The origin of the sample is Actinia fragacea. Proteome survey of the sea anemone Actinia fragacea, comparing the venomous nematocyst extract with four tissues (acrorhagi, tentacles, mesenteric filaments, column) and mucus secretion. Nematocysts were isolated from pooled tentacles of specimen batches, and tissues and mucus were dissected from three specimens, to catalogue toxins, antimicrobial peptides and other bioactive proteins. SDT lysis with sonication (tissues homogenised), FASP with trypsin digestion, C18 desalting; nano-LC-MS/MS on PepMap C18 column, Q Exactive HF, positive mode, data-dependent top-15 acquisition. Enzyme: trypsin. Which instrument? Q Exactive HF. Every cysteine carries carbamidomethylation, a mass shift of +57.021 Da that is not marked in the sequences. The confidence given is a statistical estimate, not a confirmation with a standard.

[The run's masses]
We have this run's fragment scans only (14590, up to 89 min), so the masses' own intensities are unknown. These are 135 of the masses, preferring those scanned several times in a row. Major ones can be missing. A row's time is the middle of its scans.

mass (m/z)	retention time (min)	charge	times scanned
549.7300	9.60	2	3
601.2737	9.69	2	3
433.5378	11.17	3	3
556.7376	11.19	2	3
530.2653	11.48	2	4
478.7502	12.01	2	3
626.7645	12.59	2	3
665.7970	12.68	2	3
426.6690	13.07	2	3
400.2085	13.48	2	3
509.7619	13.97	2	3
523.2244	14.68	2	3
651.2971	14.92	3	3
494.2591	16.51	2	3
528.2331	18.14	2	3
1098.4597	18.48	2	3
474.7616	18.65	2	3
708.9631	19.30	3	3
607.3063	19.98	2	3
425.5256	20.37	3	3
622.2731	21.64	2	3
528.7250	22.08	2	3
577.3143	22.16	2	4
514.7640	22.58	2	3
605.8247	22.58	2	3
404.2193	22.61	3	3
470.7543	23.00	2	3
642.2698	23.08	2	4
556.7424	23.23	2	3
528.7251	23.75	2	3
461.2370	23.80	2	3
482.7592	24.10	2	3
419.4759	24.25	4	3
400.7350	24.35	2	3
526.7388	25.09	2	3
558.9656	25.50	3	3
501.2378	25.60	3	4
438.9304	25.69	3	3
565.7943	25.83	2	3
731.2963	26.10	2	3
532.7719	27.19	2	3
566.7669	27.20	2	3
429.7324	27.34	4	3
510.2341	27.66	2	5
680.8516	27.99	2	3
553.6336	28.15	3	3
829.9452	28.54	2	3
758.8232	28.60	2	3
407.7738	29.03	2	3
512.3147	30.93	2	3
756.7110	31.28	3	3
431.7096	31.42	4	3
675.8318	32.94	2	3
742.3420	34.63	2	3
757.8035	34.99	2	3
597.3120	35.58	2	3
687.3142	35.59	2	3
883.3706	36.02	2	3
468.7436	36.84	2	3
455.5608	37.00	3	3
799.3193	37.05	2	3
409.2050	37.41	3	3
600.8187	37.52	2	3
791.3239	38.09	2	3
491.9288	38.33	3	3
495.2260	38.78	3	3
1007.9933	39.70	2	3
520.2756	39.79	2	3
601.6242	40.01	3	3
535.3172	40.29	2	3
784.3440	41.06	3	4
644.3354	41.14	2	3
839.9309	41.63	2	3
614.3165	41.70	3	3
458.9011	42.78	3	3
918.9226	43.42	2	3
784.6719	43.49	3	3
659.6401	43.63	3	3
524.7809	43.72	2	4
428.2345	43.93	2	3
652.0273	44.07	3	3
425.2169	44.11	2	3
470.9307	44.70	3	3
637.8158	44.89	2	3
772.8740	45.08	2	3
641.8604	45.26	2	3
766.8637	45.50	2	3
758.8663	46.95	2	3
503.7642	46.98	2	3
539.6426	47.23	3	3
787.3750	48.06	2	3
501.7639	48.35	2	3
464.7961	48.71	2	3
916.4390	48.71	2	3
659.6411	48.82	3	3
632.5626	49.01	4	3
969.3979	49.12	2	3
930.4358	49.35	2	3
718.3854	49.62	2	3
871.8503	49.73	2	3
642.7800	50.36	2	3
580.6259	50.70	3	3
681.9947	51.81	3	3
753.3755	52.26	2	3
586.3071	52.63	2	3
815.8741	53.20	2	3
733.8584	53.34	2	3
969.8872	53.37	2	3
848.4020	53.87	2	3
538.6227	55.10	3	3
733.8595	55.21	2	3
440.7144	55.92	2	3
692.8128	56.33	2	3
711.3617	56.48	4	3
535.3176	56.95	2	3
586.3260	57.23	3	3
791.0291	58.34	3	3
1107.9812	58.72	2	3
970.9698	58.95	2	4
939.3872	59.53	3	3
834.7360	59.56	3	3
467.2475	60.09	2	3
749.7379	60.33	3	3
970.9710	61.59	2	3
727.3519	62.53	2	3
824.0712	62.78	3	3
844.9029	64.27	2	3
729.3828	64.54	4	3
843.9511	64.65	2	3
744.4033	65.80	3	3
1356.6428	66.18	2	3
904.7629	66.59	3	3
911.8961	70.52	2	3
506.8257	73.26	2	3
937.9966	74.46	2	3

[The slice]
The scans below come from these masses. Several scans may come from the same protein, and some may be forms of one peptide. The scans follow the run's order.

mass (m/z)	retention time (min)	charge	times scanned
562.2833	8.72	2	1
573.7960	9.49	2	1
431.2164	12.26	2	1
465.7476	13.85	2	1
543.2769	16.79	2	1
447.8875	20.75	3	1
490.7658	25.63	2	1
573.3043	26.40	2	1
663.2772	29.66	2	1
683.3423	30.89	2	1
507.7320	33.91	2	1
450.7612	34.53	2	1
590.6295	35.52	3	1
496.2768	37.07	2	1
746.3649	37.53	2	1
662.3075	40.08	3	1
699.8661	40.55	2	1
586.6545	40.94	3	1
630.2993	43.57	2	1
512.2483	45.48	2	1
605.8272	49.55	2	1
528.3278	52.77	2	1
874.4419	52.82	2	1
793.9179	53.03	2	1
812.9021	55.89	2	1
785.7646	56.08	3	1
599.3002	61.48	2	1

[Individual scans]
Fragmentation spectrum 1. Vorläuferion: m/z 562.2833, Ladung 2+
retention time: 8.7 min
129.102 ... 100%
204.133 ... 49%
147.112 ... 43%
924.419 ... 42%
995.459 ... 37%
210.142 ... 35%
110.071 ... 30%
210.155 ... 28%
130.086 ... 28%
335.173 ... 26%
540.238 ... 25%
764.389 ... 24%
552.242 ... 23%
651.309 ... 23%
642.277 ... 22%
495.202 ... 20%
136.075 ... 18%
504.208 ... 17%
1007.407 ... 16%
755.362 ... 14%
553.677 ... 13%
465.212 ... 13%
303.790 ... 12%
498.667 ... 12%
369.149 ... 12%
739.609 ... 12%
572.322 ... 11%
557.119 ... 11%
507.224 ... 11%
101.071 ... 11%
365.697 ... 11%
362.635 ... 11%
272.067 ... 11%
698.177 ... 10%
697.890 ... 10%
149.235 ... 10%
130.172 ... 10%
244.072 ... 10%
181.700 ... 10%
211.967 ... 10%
Putative peptide: KACLVSCSAK (99%)
From: Neurogenic locus notch homolog protein 1-like isoform X1 (LOC116305499, A0A6P8IW82, Actinia tenebrosa)
Peak annotations:
y1-H2O: 129.102
y1: 147.112
y8: 924.419
y9: 995.459
y1-NH3: 130.086
y7: 764.389
y5: 552.242
y6: 651.309
y4: 465.212
b5: 572.322

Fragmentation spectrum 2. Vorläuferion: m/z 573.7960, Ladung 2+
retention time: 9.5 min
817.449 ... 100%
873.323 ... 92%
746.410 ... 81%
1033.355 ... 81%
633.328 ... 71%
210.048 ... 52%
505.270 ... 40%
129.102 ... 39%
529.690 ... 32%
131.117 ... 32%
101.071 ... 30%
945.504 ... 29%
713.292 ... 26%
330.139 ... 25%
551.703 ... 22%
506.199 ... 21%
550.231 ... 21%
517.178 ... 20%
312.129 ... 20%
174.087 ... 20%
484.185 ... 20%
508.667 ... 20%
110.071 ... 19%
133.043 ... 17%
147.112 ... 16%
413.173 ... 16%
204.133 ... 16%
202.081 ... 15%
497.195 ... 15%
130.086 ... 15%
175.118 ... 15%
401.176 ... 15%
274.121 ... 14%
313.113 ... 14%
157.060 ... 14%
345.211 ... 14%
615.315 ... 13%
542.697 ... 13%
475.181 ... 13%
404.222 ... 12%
Putative peptide: NSQALQTTQR (99%)
From: Hemicentin-2-like isoform X1 (LOC116287883, A0A6P8H4H4, Actinia tenebrosa)
Peak annotations:
y7: 817.449
y6: 746.410
y5: 633.328
y4: 505.270
Imm-Q: 101.071
y8: 945.504
b3: 330.139
b3-H2O: 312.129
a2: 174.087
b2: 202.081
y1: 175.118
b4: 401.176
b3-NH3: 313.113
y5-H2O: 615.315
y3: 404.222

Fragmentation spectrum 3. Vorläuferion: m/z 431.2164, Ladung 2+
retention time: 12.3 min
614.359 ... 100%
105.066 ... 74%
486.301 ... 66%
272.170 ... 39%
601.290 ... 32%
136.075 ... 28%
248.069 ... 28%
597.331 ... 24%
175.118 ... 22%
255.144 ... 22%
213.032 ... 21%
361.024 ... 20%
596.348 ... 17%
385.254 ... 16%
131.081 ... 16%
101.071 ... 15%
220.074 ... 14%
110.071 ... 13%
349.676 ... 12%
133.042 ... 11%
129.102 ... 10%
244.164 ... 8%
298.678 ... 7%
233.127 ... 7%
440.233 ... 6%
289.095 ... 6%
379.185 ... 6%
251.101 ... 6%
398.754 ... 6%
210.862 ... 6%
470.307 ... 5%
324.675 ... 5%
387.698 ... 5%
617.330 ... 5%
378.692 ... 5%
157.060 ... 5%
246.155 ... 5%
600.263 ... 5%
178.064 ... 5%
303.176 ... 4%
Putative peptide: SCQTLPR (99%)
From: Uncharacterized protein LOC116306407 (LOC116306407, A0A6P8IYR6, Actinia tenebrosa)
Peak annotations:
y5: 614.359
y4: 486.301
y2: 272.170
b2: 248.069
y5-NH3: 597.331
y1: 175.118
y2-NH3: 255.144
y5-H2O: 596.348
y3: 385.254
Imm-Q: 101.071
a2: 220.074
Imm-C(cam): 133.042
y5-H2O 2+: 298.678
internal-CQ: 289.095
y6-NH3 2+: 379.185
y6 2+: 387.698
y6-H2O 2+: 378.692

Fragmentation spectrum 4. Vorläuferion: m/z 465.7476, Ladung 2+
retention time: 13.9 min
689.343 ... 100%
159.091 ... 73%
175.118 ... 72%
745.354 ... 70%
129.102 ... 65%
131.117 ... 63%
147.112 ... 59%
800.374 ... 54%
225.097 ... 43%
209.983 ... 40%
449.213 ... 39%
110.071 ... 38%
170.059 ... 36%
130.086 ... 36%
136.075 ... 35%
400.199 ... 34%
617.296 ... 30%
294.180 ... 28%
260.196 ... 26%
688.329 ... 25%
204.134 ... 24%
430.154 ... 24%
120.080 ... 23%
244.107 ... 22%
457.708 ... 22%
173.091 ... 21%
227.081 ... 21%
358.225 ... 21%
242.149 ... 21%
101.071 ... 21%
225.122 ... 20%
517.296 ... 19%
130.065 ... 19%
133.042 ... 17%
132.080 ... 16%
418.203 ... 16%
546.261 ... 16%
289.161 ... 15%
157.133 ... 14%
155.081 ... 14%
Putative peptide: LQGDQELK (98%)
From: phosphoenolpyruvate mutase (LOC116289673, A0A6P8HIR7, Actinia tenebrosa)
Peak annotations:
y6: 689.343
y1-H2O: 129.102
y1: 147.112
y7-NH3: 800.374
y1-NH3: 130.086
y7-H2O 2+: 400.199
y2: 260.196
internal-GDQE: 430.154
b2: 242.149
Imm-Q: 101.071
b2-NH3: 225.122
y4: 517.296

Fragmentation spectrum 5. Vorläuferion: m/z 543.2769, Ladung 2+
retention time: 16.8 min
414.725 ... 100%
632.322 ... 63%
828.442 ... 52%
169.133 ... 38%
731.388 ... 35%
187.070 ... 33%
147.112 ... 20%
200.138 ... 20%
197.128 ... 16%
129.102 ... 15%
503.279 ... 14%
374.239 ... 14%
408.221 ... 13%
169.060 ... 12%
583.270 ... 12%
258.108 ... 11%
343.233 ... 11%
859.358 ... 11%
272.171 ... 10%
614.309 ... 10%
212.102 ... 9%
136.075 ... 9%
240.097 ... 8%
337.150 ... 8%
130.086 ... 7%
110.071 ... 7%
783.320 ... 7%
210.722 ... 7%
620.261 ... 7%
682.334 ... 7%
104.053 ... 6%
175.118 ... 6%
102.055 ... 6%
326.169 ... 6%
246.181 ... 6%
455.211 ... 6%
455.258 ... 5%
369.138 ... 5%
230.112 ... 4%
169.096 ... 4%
Putative peptide: unassigned

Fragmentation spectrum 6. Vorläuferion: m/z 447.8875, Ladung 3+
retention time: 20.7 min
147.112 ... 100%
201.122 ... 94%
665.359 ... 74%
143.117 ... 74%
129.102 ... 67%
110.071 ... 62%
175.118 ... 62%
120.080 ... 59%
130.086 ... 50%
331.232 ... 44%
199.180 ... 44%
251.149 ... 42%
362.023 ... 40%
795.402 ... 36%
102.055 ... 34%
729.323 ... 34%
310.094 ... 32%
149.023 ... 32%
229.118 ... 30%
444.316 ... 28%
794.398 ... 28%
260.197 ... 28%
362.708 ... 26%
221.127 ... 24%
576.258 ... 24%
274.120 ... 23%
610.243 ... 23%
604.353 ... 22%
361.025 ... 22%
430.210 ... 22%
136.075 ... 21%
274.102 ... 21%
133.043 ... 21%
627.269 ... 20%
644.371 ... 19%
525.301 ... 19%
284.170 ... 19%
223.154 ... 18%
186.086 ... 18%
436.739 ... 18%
Putative peptide: LHEDDQCIAIK (99%)
From: Histidine triad nucleotide-binding protein 1-like (LOC116301312, A0A6P8IH83, Actinia tenebrosa)
Peak annotations:
y1: 147.112
y1-H2O: 129.102
Imm-H: 110.071
y1-NH3: 130.086
y3: 331.232
b2: 251.149
Imm-E: 102.055
y4: 444.316
y2: 260.197
b5: 610.243
Imm-C(cam): 133.043
a2: 223.154

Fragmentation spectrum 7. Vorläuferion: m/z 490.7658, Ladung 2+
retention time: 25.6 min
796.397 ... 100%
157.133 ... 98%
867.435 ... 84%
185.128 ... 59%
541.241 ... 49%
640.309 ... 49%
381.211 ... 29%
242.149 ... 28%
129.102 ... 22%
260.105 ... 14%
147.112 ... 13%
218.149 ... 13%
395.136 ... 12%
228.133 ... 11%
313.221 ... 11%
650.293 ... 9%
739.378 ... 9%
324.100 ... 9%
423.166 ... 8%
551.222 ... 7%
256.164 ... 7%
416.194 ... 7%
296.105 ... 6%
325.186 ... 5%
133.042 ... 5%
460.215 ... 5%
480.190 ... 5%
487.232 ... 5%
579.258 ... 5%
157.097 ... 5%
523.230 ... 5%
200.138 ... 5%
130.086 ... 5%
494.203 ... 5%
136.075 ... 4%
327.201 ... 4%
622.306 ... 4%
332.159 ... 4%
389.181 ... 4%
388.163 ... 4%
Putative peptide: IAGVVCYAK (99%)
From: Deleted in malignant brain tumors 1 protein-like isoform X1 (LOC116301326, A0A6P8IHM4, Actinia tenebrosa)
Peak annotations:
y7: 796.397
a2: 157.133
y8: 867.435
b2: 185.128
y4: 541.241
y5: 640.309
y3: 381.211
b3: 242.149
y1-H2O: 129.102
internal-VC: 260.105
y1: 147.112
y2: 218.149
internal-CYA: 395.136
internal-AGV: 228.133
y6: 739.378
internal-CY: 324.100
internal-VCY: 423.166
internal-GVV: 256.164
internal-GVVC: 416.194
internal-CY-CO: 296.105
Imm-C(cam): 133.042
internal-GV: 157.097
y4-H2O: 523.230
y2-H2O: 200.138
y1-NH3: 130.086
internal-VCYA: 494.203
Imm-Y: 136.075
internal-AGVV: 327.201

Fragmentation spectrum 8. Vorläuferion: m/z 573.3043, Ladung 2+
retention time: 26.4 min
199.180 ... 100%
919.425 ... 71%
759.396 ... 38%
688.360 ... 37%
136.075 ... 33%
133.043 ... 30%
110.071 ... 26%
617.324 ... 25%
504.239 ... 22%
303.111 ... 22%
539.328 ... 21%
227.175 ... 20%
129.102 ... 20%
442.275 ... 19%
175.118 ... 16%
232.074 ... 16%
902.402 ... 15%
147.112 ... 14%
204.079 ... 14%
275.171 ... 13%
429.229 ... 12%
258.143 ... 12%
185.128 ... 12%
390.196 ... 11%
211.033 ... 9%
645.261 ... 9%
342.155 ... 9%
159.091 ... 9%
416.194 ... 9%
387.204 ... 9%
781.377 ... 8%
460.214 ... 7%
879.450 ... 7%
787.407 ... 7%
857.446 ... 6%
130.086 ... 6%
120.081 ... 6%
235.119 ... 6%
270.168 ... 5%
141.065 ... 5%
Putative peptide: IICAALNDQK (99%)
From: Methyltransferase-like protein 27 (LOC116301139, A0A6P8IHB2, Actinia tenebrosa)
Peak annotations:
a2: 199.180
y8: 919.425
y7: 759.396
y6: 688.360
Imm-C(cam): 133.043
y5: 617.324
y4: 504.239
internal-CAA: 303.111
b2: 227.175
y1-H2O: 129.102
internal-CA: 232.074
y8-NH3: 902.402
y1: 147.112
internal-CA-CO: 204.079
y2: 275.171
y2-NH3: 258.143
internal-AL: 185.128
y3: 390.196
internal-ICAA: 416.194
b3: 387.204
y8 2+: 460.214
y1-NH3: 130.086

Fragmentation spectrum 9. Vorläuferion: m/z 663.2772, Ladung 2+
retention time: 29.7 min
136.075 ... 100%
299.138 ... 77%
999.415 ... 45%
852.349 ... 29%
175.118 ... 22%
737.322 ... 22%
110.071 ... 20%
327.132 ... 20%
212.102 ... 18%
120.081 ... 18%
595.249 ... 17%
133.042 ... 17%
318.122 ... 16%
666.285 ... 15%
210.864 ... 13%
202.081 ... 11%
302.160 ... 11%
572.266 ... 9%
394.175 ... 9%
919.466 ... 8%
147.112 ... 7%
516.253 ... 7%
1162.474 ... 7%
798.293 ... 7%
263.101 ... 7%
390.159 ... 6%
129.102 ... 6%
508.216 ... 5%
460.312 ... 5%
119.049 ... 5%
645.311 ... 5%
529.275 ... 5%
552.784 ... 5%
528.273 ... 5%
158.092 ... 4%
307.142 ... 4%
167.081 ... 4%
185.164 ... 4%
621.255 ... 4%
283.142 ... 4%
Putative peptide: YYFDAASNSCK (99%)
From: Neurogenic locus notch homolog protein 1-like isoform X1 (LOC116305499, A0A6P8IW82, Actinia tenebrosa)
Peak annotations:
Imm-Y: 136.075
a2: 299.138
y9: 999.415
y8: 852.349
y7: 737.322
b2: 327.132
Imm-F: 120.081
y5: 595.249
Imm-C(cam): 133.042
y6: 666.285
internal-SN: 202.081
y3: 394.175
y1: 147.112
y10: 1162.474
internal-FD: 263.101
y1-H2O: 129.102
y4: 508.216
y2: 307.142

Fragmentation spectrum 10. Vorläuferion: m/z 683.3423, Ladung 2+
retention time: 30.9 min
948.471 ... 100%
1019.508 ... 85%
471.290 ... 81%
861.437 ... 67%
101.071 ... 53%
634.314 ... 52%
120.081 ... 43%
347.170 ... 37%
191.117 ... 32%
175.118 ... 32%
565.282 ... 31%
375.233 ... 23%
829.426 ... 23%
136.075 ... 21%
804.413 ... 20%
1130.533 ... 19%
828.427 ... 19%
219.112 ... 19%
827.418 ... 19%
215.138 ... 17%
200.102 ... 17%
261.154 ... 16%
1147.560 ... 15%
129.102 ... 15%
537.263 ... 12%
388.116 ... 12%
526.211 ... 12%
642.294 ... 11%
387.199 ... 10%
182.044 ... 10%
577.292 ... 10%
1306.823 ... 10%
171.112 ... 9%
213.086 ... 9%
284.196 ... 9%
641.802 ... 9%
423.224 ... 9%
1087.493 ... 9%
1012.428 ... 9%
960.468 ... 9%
Putative peptide: FAQASGGIGSDSLR (99%)
From: Epsin-2-like (LOC116299297, A0A6P8ICZ3, Actinia tenebrosa)
Peak annotations:
y10: 948.471
y11: 1019.508
y9: 861.437
Imm-Q: 101.071
y6: 634.314
Imm-F: 120.081
b3: 347.170
a2: 191.117
y1: 175.118
y12-H2O 2+: 565.282
y3: 375.233
y8: 804.413
y12-NH3: 1130.533
b2: 219.112
internal-AQ: 200.102
y12: 1147.560
y5: 577.292
internal-GI: 171.112

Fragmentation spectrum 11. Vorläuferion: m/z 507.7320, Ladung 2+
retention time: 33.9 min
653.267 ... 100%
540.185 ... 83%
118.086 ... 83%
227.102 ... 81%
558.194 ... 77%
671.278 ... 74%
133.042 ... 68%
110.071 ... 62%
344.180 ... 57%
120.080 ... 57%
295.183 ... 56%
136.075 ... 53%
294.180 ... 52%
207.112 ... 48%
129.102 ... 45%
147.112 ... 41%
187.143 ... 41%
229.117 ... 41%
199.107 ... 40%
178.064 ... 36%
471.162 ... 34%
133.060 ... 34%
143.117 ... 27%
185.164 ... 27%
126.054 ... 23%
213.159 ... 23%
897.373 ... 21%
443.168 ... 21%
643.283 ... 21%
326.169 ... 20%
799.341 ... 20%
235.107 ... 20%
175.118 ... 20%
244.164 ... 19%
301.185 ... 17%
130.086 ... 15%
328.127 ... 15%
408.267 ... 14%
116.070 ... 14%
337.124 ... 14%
Putative peptide: SMDHSIPEV (95%)
From: Syntenin-1-like (LOC116303745, A0A6P8IQJ3, Actinia tenebrosa)
Peak annotations:
b6-H2O: 653.267
b5-H2O: 540.185
y1: 118.086
internal-PE: 227.102
b5: 558.194
b6: 671.278
Imm-H: 110.071
y3: 344.180
y2-H2O: 229.117
internal-PE-CO: 199.107
b4: 471.162
b8: 897.373
a4: 443.168
a6: 643.283
y3-H2O: 326.169

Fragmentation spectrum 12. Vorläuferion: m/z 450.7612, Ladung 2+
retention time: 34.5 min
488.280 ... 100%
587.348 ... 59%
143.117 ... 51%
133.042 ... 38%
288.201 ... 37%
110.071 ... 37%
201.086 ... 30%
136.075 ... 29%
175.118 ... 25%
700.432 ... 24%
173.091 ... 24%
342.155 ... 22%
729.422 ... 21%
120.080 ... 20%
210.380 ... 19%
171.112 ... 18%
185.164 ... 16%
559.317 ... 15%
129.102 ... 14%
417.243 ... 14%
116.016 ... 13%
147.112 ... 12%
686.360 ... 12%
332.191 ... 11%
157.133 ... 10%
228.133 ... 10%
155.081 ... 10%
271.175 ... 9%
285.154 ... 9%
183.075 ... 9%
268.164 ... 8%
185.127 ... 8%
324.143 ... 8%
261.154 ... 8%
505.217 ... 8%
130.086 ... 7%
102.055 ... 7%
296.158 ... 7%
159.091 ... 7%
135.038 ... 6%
Putative peptide: EALVAELR (99%)
From: Leucine-rich repeat flightless-interacting protein 2-like (LOC116294515, A0A6P8HS56, Actinia tenebrosa)
Peak annotations:
y4: 488.280
y5: 587.348
internal-VA-CO: 143.117
y2: 288.201
b2: 201.086
y1: 175.118
y6: 700.432
a2: 173.091
internal-VA: 171.112
y3: 417.243
internal-AL-CO: 157.133
y2-NH3: 271.175
b2-H2O: 183.075
internal-AL: 185.127
a1: 102.055
b3-H2O: 296.158

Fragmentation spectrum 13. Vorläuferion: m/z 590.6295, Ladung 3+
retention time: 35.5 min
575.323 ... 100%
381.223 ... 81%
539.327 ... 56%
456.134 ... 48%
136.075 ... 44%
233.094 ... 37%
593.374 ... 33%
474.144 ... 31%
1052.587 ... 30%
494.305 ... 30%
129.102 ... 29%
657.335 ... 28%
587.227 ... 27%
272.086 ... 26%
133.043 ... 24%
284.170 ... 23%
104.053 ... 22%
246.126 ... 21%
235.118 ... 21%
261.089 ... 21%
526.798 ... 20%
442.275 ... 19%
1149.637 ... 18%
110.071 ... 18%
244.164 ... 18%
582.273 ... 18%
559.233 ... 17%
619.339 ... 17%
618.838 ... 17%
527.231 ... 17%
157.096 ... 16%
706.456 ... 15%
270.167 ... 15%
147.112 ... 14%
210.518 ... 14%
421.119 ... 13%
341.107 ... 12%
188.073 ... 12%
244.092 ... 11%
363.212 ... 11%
Putative peptide: MECLSPPGIKPGVCPK (99%)
From: Neurogenic locus notch homolog protein 1-like isoform X1 (LOC116305499, A0A6P8IW82, Actinia tenebrosa)
Peak annotations:
y11 2+: 575.323
a2: 233.094
y10: 1052.587
y1-H2O: 129.102
y6: 657.335
Imm-C(cam): 133.043
Imm-M: 104.053
b2: 261.089
y10 2+: 526.798
y11: 1149.637
y2: 244.164
y12 2+ M+1: 619.339
y12 2+: 618.838
y1: 147.112
b3: 421.119

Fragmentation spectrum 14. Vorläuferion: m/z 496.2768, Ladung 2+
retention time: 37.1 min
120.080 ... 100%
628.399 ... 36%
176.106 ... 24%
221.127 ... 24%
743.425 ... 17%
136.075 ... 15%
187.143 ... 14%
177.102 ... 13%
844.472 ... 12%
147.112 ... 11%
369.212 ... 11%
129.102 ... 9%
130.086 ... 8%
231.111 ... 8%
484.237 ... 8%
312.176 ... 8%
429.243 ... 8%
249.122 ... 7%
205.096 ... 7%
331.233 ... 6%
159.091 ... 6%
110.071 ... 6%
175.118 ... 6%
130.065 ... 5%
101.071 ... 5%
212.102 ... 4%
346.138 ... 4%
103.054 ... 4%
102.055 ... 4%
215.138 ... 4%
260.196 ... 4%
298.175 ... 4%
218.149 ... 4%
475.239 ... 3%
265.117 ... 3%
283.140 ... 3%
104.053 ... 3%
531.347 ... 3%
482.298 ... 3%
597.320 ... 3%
Putative peptide: FTDPSIAIK (99%)
From: GDP-L-fucose synthase (LOC116294148, A0A6P8HY65, Actinia tenebrosa)
Peak annotations:
Imm-F: 120.080
y6: 628.399
a2: 221.127
y7: 743.425
y8: 844.472
y1: 147.112
internal-PSIA: 369.212
y1-H2O: 129.102
y1-NH3: 130.086
b2-H2O: 231.111
b2: 249.122
y3: 331.233
b3-H2O: 346.138
y2: 260.196
internal-PSI: 298.175
y5: 531.347

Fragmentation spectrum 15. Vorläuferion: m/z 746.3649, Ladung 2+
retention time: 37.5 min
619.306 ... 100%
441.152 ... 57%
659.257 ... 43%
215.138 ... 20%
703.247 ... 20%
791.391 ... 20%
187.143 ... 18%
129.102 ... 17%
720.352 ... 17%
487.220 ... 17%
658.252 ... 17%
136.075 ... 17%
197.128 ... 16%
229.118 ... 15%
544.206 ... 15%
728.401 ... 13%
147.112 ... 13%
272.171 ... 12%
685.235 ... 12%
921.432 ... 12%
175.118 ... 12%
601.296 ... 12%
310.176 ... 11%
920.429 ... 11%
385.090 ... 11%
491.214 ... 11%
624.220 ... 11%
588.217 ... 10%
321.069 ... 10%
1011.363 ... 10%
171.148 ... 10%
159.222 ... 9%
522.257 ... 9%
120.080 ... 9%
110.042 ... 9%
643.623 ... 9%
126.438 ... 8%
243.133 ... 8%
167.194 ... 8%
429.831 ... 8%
Putative peptide: LTEDLEATPPDYK (99%)
From: T-complex protein 11-like protein 1 (LOC116304231, A0A6P8IUB7, Actinia tenebrosa)
Peak annotations:
y5: 619.306
b2: 215.138
y7: 791.391
a2: 187.143
y1-H2O: 129.102
y6: 720.352
Imm-Y: 136.075
b2-H2O: 197.128
y1: 147.112
y8 M+1: 921.432
y5-H2O: 601.296
y2: 310.176
y8: 920.429
y4: 522.257

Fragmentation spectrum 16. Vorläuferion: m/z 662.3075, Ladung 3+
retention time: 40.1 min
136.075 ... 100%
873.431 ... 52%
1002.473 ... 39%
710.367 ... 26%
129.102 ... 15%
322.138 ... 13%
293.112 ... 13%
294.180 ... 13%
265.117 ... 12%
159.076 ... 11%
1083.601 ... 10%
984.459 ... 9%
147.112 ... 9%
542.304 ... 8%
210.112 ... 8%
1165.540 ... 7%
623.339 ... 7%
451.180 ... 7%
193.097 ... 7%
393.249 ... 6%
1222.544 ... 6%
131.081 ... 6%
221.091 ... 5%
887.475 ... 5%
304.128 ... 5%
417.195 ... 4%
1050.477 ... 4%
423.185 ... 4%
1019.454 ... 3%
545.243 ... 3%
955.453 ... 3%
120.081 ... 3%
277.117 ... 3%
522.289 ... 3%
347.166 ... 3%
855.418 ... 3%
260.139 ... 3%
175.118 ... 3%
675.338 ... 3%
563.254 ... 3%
Putative peptide: no reliable match

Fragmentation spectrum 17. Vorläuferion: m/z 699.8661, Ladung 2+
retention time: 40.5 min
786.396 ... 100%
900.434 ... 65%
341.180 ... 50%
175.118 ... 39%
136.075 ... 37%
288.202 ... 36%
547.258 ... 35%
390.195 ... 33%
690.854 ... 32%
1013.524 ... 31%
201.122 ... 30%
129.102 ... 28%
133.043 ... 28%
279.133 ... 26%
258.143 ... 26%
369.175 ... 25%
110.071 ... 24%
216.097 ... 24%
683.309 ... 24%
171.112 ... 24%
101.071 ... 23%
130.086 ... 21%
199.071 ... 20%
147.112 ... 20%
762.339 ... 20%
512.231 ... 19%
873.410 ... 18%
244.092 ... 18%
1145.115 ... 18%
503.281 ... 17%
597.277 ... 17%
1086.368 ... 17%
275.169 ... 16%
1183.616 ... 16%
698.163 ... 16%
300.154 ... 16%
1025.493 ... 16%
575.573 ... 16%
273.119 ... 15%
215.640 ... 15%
Putative peptide: QSGLINPDALDQK (99%)
From: A disintegrin and metalloproteinase with thrombospondin motifs adt-1-like isoform X1 (LOC116297102, A0A6P8I8Z5, Actinia tenebrosa)
Peak annotations:
y7: 786.396
y8: 900.434
y3: 390.195
p-H2O 2+: 690.854
y9: 1013.524
y1-H2O: 129.102
y2-NH3: 258.143
b4-NH3: 369.175
b2: 216.097
internal-GL: 171.112
a1: 101.071
y1-NH3: 130.086
b2-NH3: 199.071
y1: 147.112
internal-PDALD: 512.231
internal-DQ: 244.092
y4: 503.281
y2: 275.169
y11: 1183.616
internal-DAL: 300.154
b3: 273.119

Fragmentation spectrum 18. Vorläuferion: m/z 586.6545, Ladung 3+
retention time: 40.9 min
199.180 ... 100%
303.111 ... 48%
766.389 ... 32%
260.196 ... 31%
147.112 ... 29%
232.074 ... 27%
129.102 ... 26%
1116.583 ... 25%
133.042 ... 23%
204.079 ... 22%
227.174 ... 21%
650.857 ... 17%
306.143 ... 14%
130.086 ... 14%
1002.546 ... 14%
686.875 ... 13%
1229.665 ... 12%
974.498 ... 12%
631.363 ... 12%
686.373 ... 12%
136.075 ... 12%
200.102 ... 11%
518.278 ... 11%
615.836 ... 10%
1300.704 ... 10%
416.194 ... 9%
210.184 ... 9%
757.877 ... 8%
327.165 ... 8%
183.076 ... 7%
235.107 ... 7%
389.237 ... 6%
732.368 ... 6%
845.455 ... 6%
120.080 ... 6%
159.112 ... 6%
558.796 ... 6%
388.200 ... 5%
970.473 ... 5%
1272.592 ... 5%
Compared with scan 8, this peptide measures about 612.35 Da heavier. Recurring here: scan 8's b2 and y1. Moved by the same mass, divided by the ion's charge: that scan's y3 to 1002.546 (y8 here), y4 to 1116.583 (y9 here), y5 to 1229.665 (y10 here), y6 to 1300.704 (y11 here), y8 2+ to 766.389 (y13 2+ here).
Putative peptide: IICAALNDQKIEEIK (99%)
From: Methyltransferase-like protein 27 (LOC116301139, A0A6P8IHB2, Actinia tenebrosa)
Peak annotations:
a2: 199.180
internal-CAA: 303.111
y13 2+: 766.389
y2: 260.196
y1: 147.112
internal-CA: 232.074
y1-H2O: 129.102
y9: 1116.583
Imm-C(cam): 133.042
internal-CA-CO: 204.079
b2: 227.174
y11 2+: 650.857
y1-NH3: 130.086
y8: 1002.546
y12 2+ M+1: 686.875
y10: 1229.665
y5: 631.363
y12 2+: 686.373
y4: 518.278
y11: 1300.704
internal-ICAA: 416.194
y13-NH3 2+: 757.877
y3: 389.237
y9 2+: 558.796

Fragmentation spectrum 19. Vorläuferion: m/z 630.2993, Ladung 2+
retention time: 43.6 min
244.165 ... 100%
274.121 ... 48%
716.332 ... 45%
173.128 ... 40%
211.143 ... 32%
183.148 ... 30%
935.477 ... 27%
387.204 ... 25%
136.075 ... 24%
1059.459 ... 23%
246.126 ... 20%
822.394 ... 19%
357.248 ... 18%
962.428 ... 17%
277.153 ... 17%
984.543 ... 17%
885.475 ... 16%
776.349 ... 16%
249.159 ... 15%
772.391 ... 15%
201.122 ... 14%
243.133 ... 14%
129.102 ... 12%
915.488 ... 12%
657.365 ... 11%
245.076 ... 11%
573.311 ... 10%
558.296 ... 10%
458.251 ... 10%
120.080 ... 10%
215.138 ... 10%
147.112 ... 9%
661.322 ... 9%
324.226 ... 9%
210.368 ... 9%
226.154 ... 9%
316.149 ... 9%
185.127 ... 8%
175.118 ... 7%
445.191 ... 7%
Putative peptide: SIDEVPEEWR (99%)
From: superoxide dismutase (LOC116292988, A0A6P8HUF0, Actinia tenebrosa)
Peak annotations:
y5: 716.332
a2: 173.128
y8: 1059.459
b2: 201.122
b3: 316.149
y1: 175.118
b4: 445.191

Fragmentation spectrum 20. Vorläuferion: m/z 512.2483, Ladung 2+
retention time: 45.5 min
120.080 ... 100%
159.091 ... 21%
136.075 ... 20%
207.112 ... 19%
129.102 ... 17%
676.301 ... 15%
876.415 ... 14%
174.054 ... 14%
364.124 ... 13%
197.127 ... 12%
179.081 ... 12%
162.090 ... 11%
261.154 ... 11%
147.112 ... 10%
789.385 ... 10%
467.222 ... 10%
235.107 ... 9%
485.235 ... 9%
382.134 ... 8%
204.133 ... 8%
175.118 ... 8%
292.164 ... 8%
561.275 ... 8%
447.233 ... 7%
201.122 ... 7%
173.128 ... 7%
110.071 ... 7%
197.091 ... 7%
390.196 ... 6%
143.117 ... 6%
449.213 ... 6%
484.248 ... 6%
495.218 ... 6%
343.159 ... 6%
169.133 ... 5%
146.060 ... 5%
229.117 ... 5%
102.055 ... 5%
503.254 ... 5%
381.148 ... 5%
Putative peptide: FSLDNWNK (99%)
From: serine--tRNA ligase (LOC116300296, A0A6P8IA72, Actinia tenebrosa)
Peak annotations:
Imm-F: 120.080
Imm-W: 159.091
a2: 207.112
y1-H2O: 129.102
y5: 676.301
y7: 876.415
y2: 261.154
y1: 147.112
y6: 789.385
b2: 235.107
y4: 561.275
y3: 447.233
internal-SL: 201.122
internal-SL-CO: 173.128
internal-LDN: 343.159
internal-LD: 229.117

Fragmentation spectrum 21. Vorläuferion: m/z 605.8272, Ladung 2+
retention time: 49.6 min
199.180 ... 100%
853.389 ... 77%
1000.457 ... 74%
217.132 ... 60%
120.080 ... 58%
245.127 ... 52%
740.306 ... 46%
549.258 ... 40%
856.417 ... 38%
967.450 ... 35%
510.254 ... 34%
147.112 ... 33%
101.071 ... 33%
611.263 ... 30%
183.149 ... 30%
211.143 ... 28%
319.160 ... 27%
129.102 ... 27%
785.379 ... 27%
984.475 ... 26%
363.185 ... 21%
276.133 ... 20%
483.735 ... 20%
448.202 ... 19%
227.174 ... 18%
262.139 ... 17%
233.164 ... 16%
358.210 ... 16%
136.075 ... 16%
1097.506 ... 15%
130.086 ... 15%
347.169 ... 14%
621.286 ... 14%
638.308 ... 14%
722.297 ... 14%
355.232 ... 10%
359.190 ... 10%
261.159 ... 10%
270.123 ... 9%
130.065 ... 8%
Putative peptide: LIQAFQFTDK (99%)
From: thioredoxin-dependent peroxiredoxin (LOC116290923, A0A6P8HMN3, Actinia tenebrosa)
Peak annotations:
a2: 199.180
Imm-F: 120.080
y7: 856.417
y8-NH3: 967.450
y4: 510.254
y1: 147.112
Imm-Q: 101.071
y1-H2O: 129.102
y6: 785.379
y8: 984.475
y3: 363.185
internal-FQ: 276.133
y8-H2O 2+: 483.735
b2: 227.174
y2: 262.139
y1-NH3: 130.086
internal-QAF: 347.169
y5-NH3: 621.286
y5: 638.308
b3: 355.232
Likely interfering peptide: LPFIEYEGDK (2+), giving b2 211.143, y3 319.160, b3 358.210, y4 448.202, y5 611.263, y6 740.306, y7 853.389, y8 1000.457, y9 1097.506

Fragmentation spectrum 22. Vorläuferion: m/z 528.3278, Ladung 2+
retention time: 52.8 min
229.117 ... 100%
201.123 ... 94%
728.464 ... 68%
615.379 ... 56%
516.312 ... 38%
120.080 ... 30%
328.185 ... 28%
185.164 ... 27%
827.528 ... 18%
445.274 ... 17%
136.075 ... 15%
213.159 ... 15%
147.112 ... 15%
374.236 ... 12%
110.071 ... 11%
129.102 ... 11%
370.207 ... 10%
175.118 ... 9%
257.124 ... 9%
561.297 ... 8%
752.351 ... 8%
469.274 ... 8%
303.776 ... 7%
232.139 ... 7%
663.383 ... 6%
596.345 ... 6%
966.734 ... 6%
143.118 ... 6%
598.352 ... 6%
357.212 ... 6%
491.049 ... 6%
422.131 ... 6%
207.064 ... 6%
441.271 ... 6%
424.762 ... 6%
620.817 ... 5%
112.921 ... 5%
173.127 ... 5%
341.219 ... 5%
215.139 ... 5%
Putative peptide: DLVIVAANLK (99%)
From: non-specific serine/threonine protein kinase (LOC116300045, A0A6P8IBI6, Actinia tenebrosa)
Peak annotations:
b2: 229.117
a2: 201.123
y7: 728.464
y6: 615.379
y5: 516.312
b3: 328.185
internal-LV-CO: 185.164
y8: 827.528
y4: 445.274
internal-LV: 213.159
y1: 147.112
y3: 374.236
y1-H2O: 129.102
internal-AANL: 370.207
internal-AAN: 257.124
y6-NH3: 598.352
y3-NH3: 357.212
b4: 441.271

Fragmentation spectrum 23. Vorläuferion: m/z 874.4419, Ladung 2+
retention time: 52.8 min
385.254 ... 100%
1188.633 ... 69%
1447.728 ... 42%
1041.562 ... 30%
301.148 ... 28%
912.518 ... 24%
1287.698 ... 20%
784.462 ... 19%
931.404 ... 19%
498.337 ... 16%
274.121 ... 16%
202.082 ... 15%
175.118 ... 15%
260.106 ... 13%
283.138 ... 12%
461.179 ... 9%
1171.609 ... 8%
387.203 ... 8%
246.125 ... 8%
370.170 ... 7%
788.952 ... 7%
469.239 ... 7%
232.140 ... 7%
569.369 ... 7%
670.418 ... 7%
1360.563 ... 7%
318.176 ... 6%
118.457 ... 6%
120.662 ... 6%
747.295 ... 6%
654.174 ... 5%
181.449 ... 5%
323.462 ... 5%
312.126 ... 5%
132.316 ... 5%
Putative peptide: NSVCVFEQNTAIPLR (99%)
From: Amine oxidase (LOC116308551, A0A6P8J5B0, Actinia tenebrosa)
Peak annotations:
y3: 385.254
y10: 1188.633
y12: 1447.728
y9: 1041.562
b3: 301.148
y8: 912.518
y11: 1287.698
y7: 784.462
y4: 498.337
b2: 202.082
y1: 175.118
internal-VC: 260.106
b3-H2O: 283.138
b4: 461.179
y10-NH3: 1171.609
y5: 569.369
y6: 670.418

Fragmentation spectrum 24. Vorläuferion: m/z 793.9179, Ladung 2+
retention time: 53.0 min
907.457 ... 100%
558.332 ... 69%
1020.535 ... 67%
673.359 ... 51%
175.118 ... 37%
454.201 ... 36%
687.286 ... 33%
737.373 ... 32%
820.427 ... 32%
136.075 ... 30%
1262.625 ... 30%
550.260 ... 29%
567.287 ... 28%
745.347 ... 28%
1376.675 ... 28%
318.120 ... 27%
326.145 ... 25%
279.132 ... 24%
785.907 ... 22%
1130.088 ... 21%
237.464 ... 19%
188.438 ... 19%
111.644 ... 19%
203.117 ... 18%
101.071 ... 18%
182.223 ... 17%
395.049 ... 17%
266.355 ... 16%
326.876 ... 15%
Putative peptide: LPNNQLSFN[Deamidated]GNVLR (99%)
From: Hemicentin-2-like isoform X1 (LOC116287883, A0A6P8H4H4, Actinia tenebrosa)
Peak annotations:
y8: 907.457
y5: 558.332
y9: 1020.535
y6: 673.359
y1: 175.118
internal-PNNQ: 454.201
y13 2+: 737.373
y7: 820.427
b5-NH3: 550.260
b5: 567.287
y12: 1376.675
internal-PNN: 326.145
Imm-Q: 101.071

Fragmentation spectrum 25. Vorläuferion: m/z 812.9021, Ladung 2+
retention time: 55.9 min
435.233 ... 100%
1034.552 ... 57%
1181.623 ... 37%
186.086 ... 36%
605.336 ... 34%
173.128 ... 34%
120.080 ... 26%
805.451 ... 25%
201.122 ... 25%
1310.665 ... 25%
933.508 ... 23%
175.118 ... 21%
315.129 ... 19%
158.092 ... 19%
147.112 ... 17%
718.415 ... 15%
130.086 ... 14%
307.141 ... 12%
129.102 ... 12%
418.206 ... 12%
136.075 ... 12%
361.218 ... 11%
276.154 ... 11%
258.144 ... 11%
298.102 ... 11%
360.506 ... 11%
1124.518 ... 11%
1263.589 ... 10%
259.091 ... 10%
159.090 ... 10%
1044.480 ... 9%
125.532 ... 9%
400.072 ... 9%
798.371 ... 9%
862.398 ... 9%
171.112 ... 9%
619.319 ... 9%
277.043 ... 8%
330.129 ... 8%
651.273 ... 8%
Putative peptide: NAEEFTQSLGIPYR (99%)
From: serine--tRNA ligase (LOC116300296, A0A6P8IA72, Actinia tenebrosa)
Peak annotations:
y3: 435.233
y9: 1034.552
y10: 1181.623
b2: 186.086
y5: 605.336
internal-SL-CO: 173.128
Imm-F: 120.080
y7: 805.451
internal-SL: 201.122
y11: 1310.665
y8: 933.508
y1: 175.118
b3: 315.129
a2: 158.092
y6: 718.415
y3-NH3: 418.206
Imm-Y: 136.075
internal-SLG: 258.144
b3-NH3: 298.102
internal-EE: 259.091
internal-LG: 171.112
internal-AEE: 330.129

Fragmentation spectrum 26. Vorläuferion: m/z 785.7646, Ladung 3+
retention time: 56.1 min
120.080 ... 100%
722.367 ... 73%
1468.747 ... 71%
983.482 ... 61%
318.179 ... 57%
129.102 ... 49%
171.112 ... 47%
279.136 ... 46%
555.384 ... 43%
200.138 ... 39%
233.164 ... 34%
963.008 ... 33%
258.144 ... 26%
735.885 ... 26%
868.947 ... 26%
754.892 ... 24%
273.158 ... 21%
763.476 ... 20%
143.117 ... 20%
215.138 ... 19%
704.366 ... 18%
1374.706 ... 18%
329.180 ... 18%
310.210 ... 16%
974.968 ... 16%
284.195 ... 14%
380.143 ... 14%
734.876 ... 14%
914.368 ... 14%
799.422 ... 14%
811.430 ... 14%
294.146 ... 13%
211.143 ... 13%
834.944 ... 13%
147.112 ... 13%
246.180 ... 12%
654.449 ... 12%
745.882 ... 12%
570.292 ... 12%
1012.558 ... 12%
Putative peptide: VAFISAVAKPETEDQDVPLVVK (90%)
From: Dolichyl-diphosphooligosaccharide--protein glycosyltransferase subunit 1 (LOC116290634, A0A6P8HEY9, Actinia tenebrosa)
Peak annotations:
Imm-F: 120.080
y13: 1468.747
b3: 318.179
y1-H2O: 129.102
b2: 171.112
y5: 555.384
y18 2+: 963.008
internal-SAV: 258.144
a2: 143.117
internal-SAVA: 329.180
internal-VPL: 310.210
y13 2+: 734.876
y1: 147.112
y2: 246.180
y6: 654.449
y9: 1012.558

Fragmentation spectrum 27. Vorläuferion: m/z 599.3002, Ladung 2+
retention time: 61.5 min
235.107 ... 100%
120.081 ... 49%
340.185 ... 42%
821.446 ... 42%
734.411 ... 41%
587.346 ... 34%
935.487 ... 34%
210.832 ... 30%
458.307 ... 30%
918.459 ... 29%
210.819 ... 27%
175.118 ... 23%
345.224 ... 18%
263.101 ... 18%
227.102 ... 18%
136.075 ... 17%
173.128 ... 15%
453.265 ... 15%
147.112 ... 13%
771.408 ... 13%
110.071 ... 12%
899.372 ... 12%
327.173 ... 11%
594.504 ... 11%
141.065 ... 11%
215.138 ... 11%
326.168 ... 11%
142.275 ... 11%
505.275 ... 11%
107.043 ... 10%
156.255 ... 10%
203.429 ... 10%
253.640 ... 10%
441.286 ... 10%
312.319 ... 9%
Putative peptide: DFNSFELGLR (99%)
From: A disintegrin and metalloproteinase with thrombospondin motifs adt-1-like isoform X1 (LOC116297102, A0A6P8I8Z5, Actinia tenebrosa)
Peak annotations:
a2: 235.107
Imm-F: 120.081
y7: 821.446
y6: 734.411
y5: 587.346
y8: 935.487
y4: 458.307
y8-NH3: 918.459
y1: 175.118
y3: 345.224
b2: 263.101
y4-NH3: 441.286

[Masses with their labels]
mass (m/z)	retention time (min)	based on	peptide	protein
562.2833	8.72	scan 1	KACLVSCSAK	Neurogenic locus notch homolog protein 1-like isoform X1 (A0A6P8IW82)
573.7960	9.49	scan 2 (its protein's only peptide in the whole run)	NSQALQTTQR	Hemicentin-2-like isoform X1 (A0A6P8H4H4) (rests on one peptide)
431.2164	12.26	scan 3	SCQTLPR	Uncharacterized protein LOC116306407 (A0A6P8IYR6)
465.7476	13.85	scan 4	LQGDQELK	phosphoenolpyruvate mutase (A0A6P8HIR7)
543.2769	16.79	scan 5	unlabelled	-
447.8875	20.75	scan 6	LHEDDQCIAIK	Histidine triad nucleotide-binding protein 1-like (A0A6P8IH83)
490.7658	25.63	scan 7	IAGVVCYAK	Deleted in malignant brain tumors 1 protein-like isoform X1 (A0A6P8IHM4)
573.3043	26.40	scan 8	IICAALNDQK	Methyltransferase-like protein 27 (A0A6P8IHB2)
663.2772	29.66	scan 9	YYFDAASNSCK	Neurogenic locus notch homolog protein 1-like isoform X1 (A0A6P8IW82)
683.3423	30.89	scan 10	FAQASGGIGSDSLR	Epsin-2-like (A0A6P8ICZ3)
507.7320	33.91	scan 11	SMDHSIPEV	Syntenin-1-like (A0A6P8IQJ3)
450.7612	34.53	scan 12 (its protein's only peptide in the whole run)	EALVAELR	Leucine-rich repeat flightless-interacting protein 2-like (A0A6P8HS56) (rests on one peptide)
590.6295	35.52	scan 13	MECLSPPGIKPGVCPK	Neurogenic locus notch homolog protein 1-like isoform X1 (A0A6P8IW82)
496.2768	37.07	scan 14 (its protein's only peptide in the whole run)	FTDPSIAIK	GDP-L-fucose synthase (A0A6P8HY65) (rests on one peptide)
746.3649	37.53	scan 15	LTEDLEATPPDYK	T-complex protein 11-like protein 1 (A0A6P8IUB7)
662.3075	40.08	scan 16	unlabelled	-
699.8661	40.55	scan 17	QSGLINPDALDQK	A disintegrin and metalloproteinase with thrombospondin motifs adt-1-like isoform X1 (A0A6P8I8Z5)
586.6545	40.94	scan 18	IICAALNDQKIEEIK	Methyltransferase-like protein 27 (A0A6P8IHB2)
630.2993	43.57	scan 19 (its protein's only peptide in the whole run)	SIDEVPEEWR	superoxide dismutase (A0A6P8HUF0) (rests on one peptide)
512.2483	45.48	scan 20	FSLDNWNK	serine--tRNA ligase (A0A6P8IA72)
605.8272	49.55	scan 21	LIQAFQFTDK	thioredoxin-dependent peroxiredoxin (A0A6P8HMN3)
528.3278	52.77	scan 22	DLVIVAANLK	non-specific serine/threonine protein kinase (A0A6P8IBI6)
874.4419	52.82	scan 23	NSVCVFEQNTAIPLR	Amine oxidase (A0A6P8J5B0)
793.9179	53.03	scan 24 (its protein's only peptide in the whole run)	LPNNQLSFN[Deamidated]GNVLR	Hemicentin-2-like isoform X1 (A0A6P8H4H4) (rests on one peptide)
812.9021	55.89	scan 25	NAEEFTQSLGIPYR	serine--tRNA ligase (A0A6P8IA72)
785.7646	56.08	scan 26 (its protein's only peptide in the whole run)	VAFISAVAKPETEDQDVPLVVK	Dolichyl-diphosphooligosaccharide--protein glycosyltransferase subunit 1 (A0A6P8HEY9) (rests on one peptide)
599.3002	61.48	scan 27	DFNSFELGLR	A disintegrin and metalloproteinase with thrombospondin motifs adt-1-like isoform X1 (A0A6P8I8Z5)

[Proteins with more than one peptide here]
- Scans 1, 9 and 13: 3 peptides of Neurogenic locus notch homolog protein 1-like isoform X1 (LOC116305499, A0A6P8IW82, Actinia tenebrosa). These scans cover residues 418-427, 446-456 and 702-717 of its 2347 residues.
- Scans 2 and 24: 2 peptides of Hemicentin-2-like isoform X1 (LOC116287883, A0A6P8H4H4, Actinia tenebrosa). These scans cover residues 73-86 and 367-376 of its 433 residues.
- Scans 8 and 18: 2 peptides of Methyltransferase-like protein 27 (LOC116301139, A0A6P8IHB2, Actinia tenebrosa). These scans cover residues 113-127 of its 224 residues.
- Scans 17 and 27: 2 peptides of A disintegrin and metalloproteinase with thrombospondin motifs adt-1-like isoform X1 (LOC116297102, A0A6P8I8Z5, Actinia tenebrosa). These scans cover residues 1284-1293 and 1442-1454 of its 1468 residues.
- Scans 20 and 25: 2 peptides of serine--tRNA ligase (LOC116300296, A0A6P8IA72, Actinia tenebrosa). These scans cover residues 48-55 and 344-357 of its 510 residues.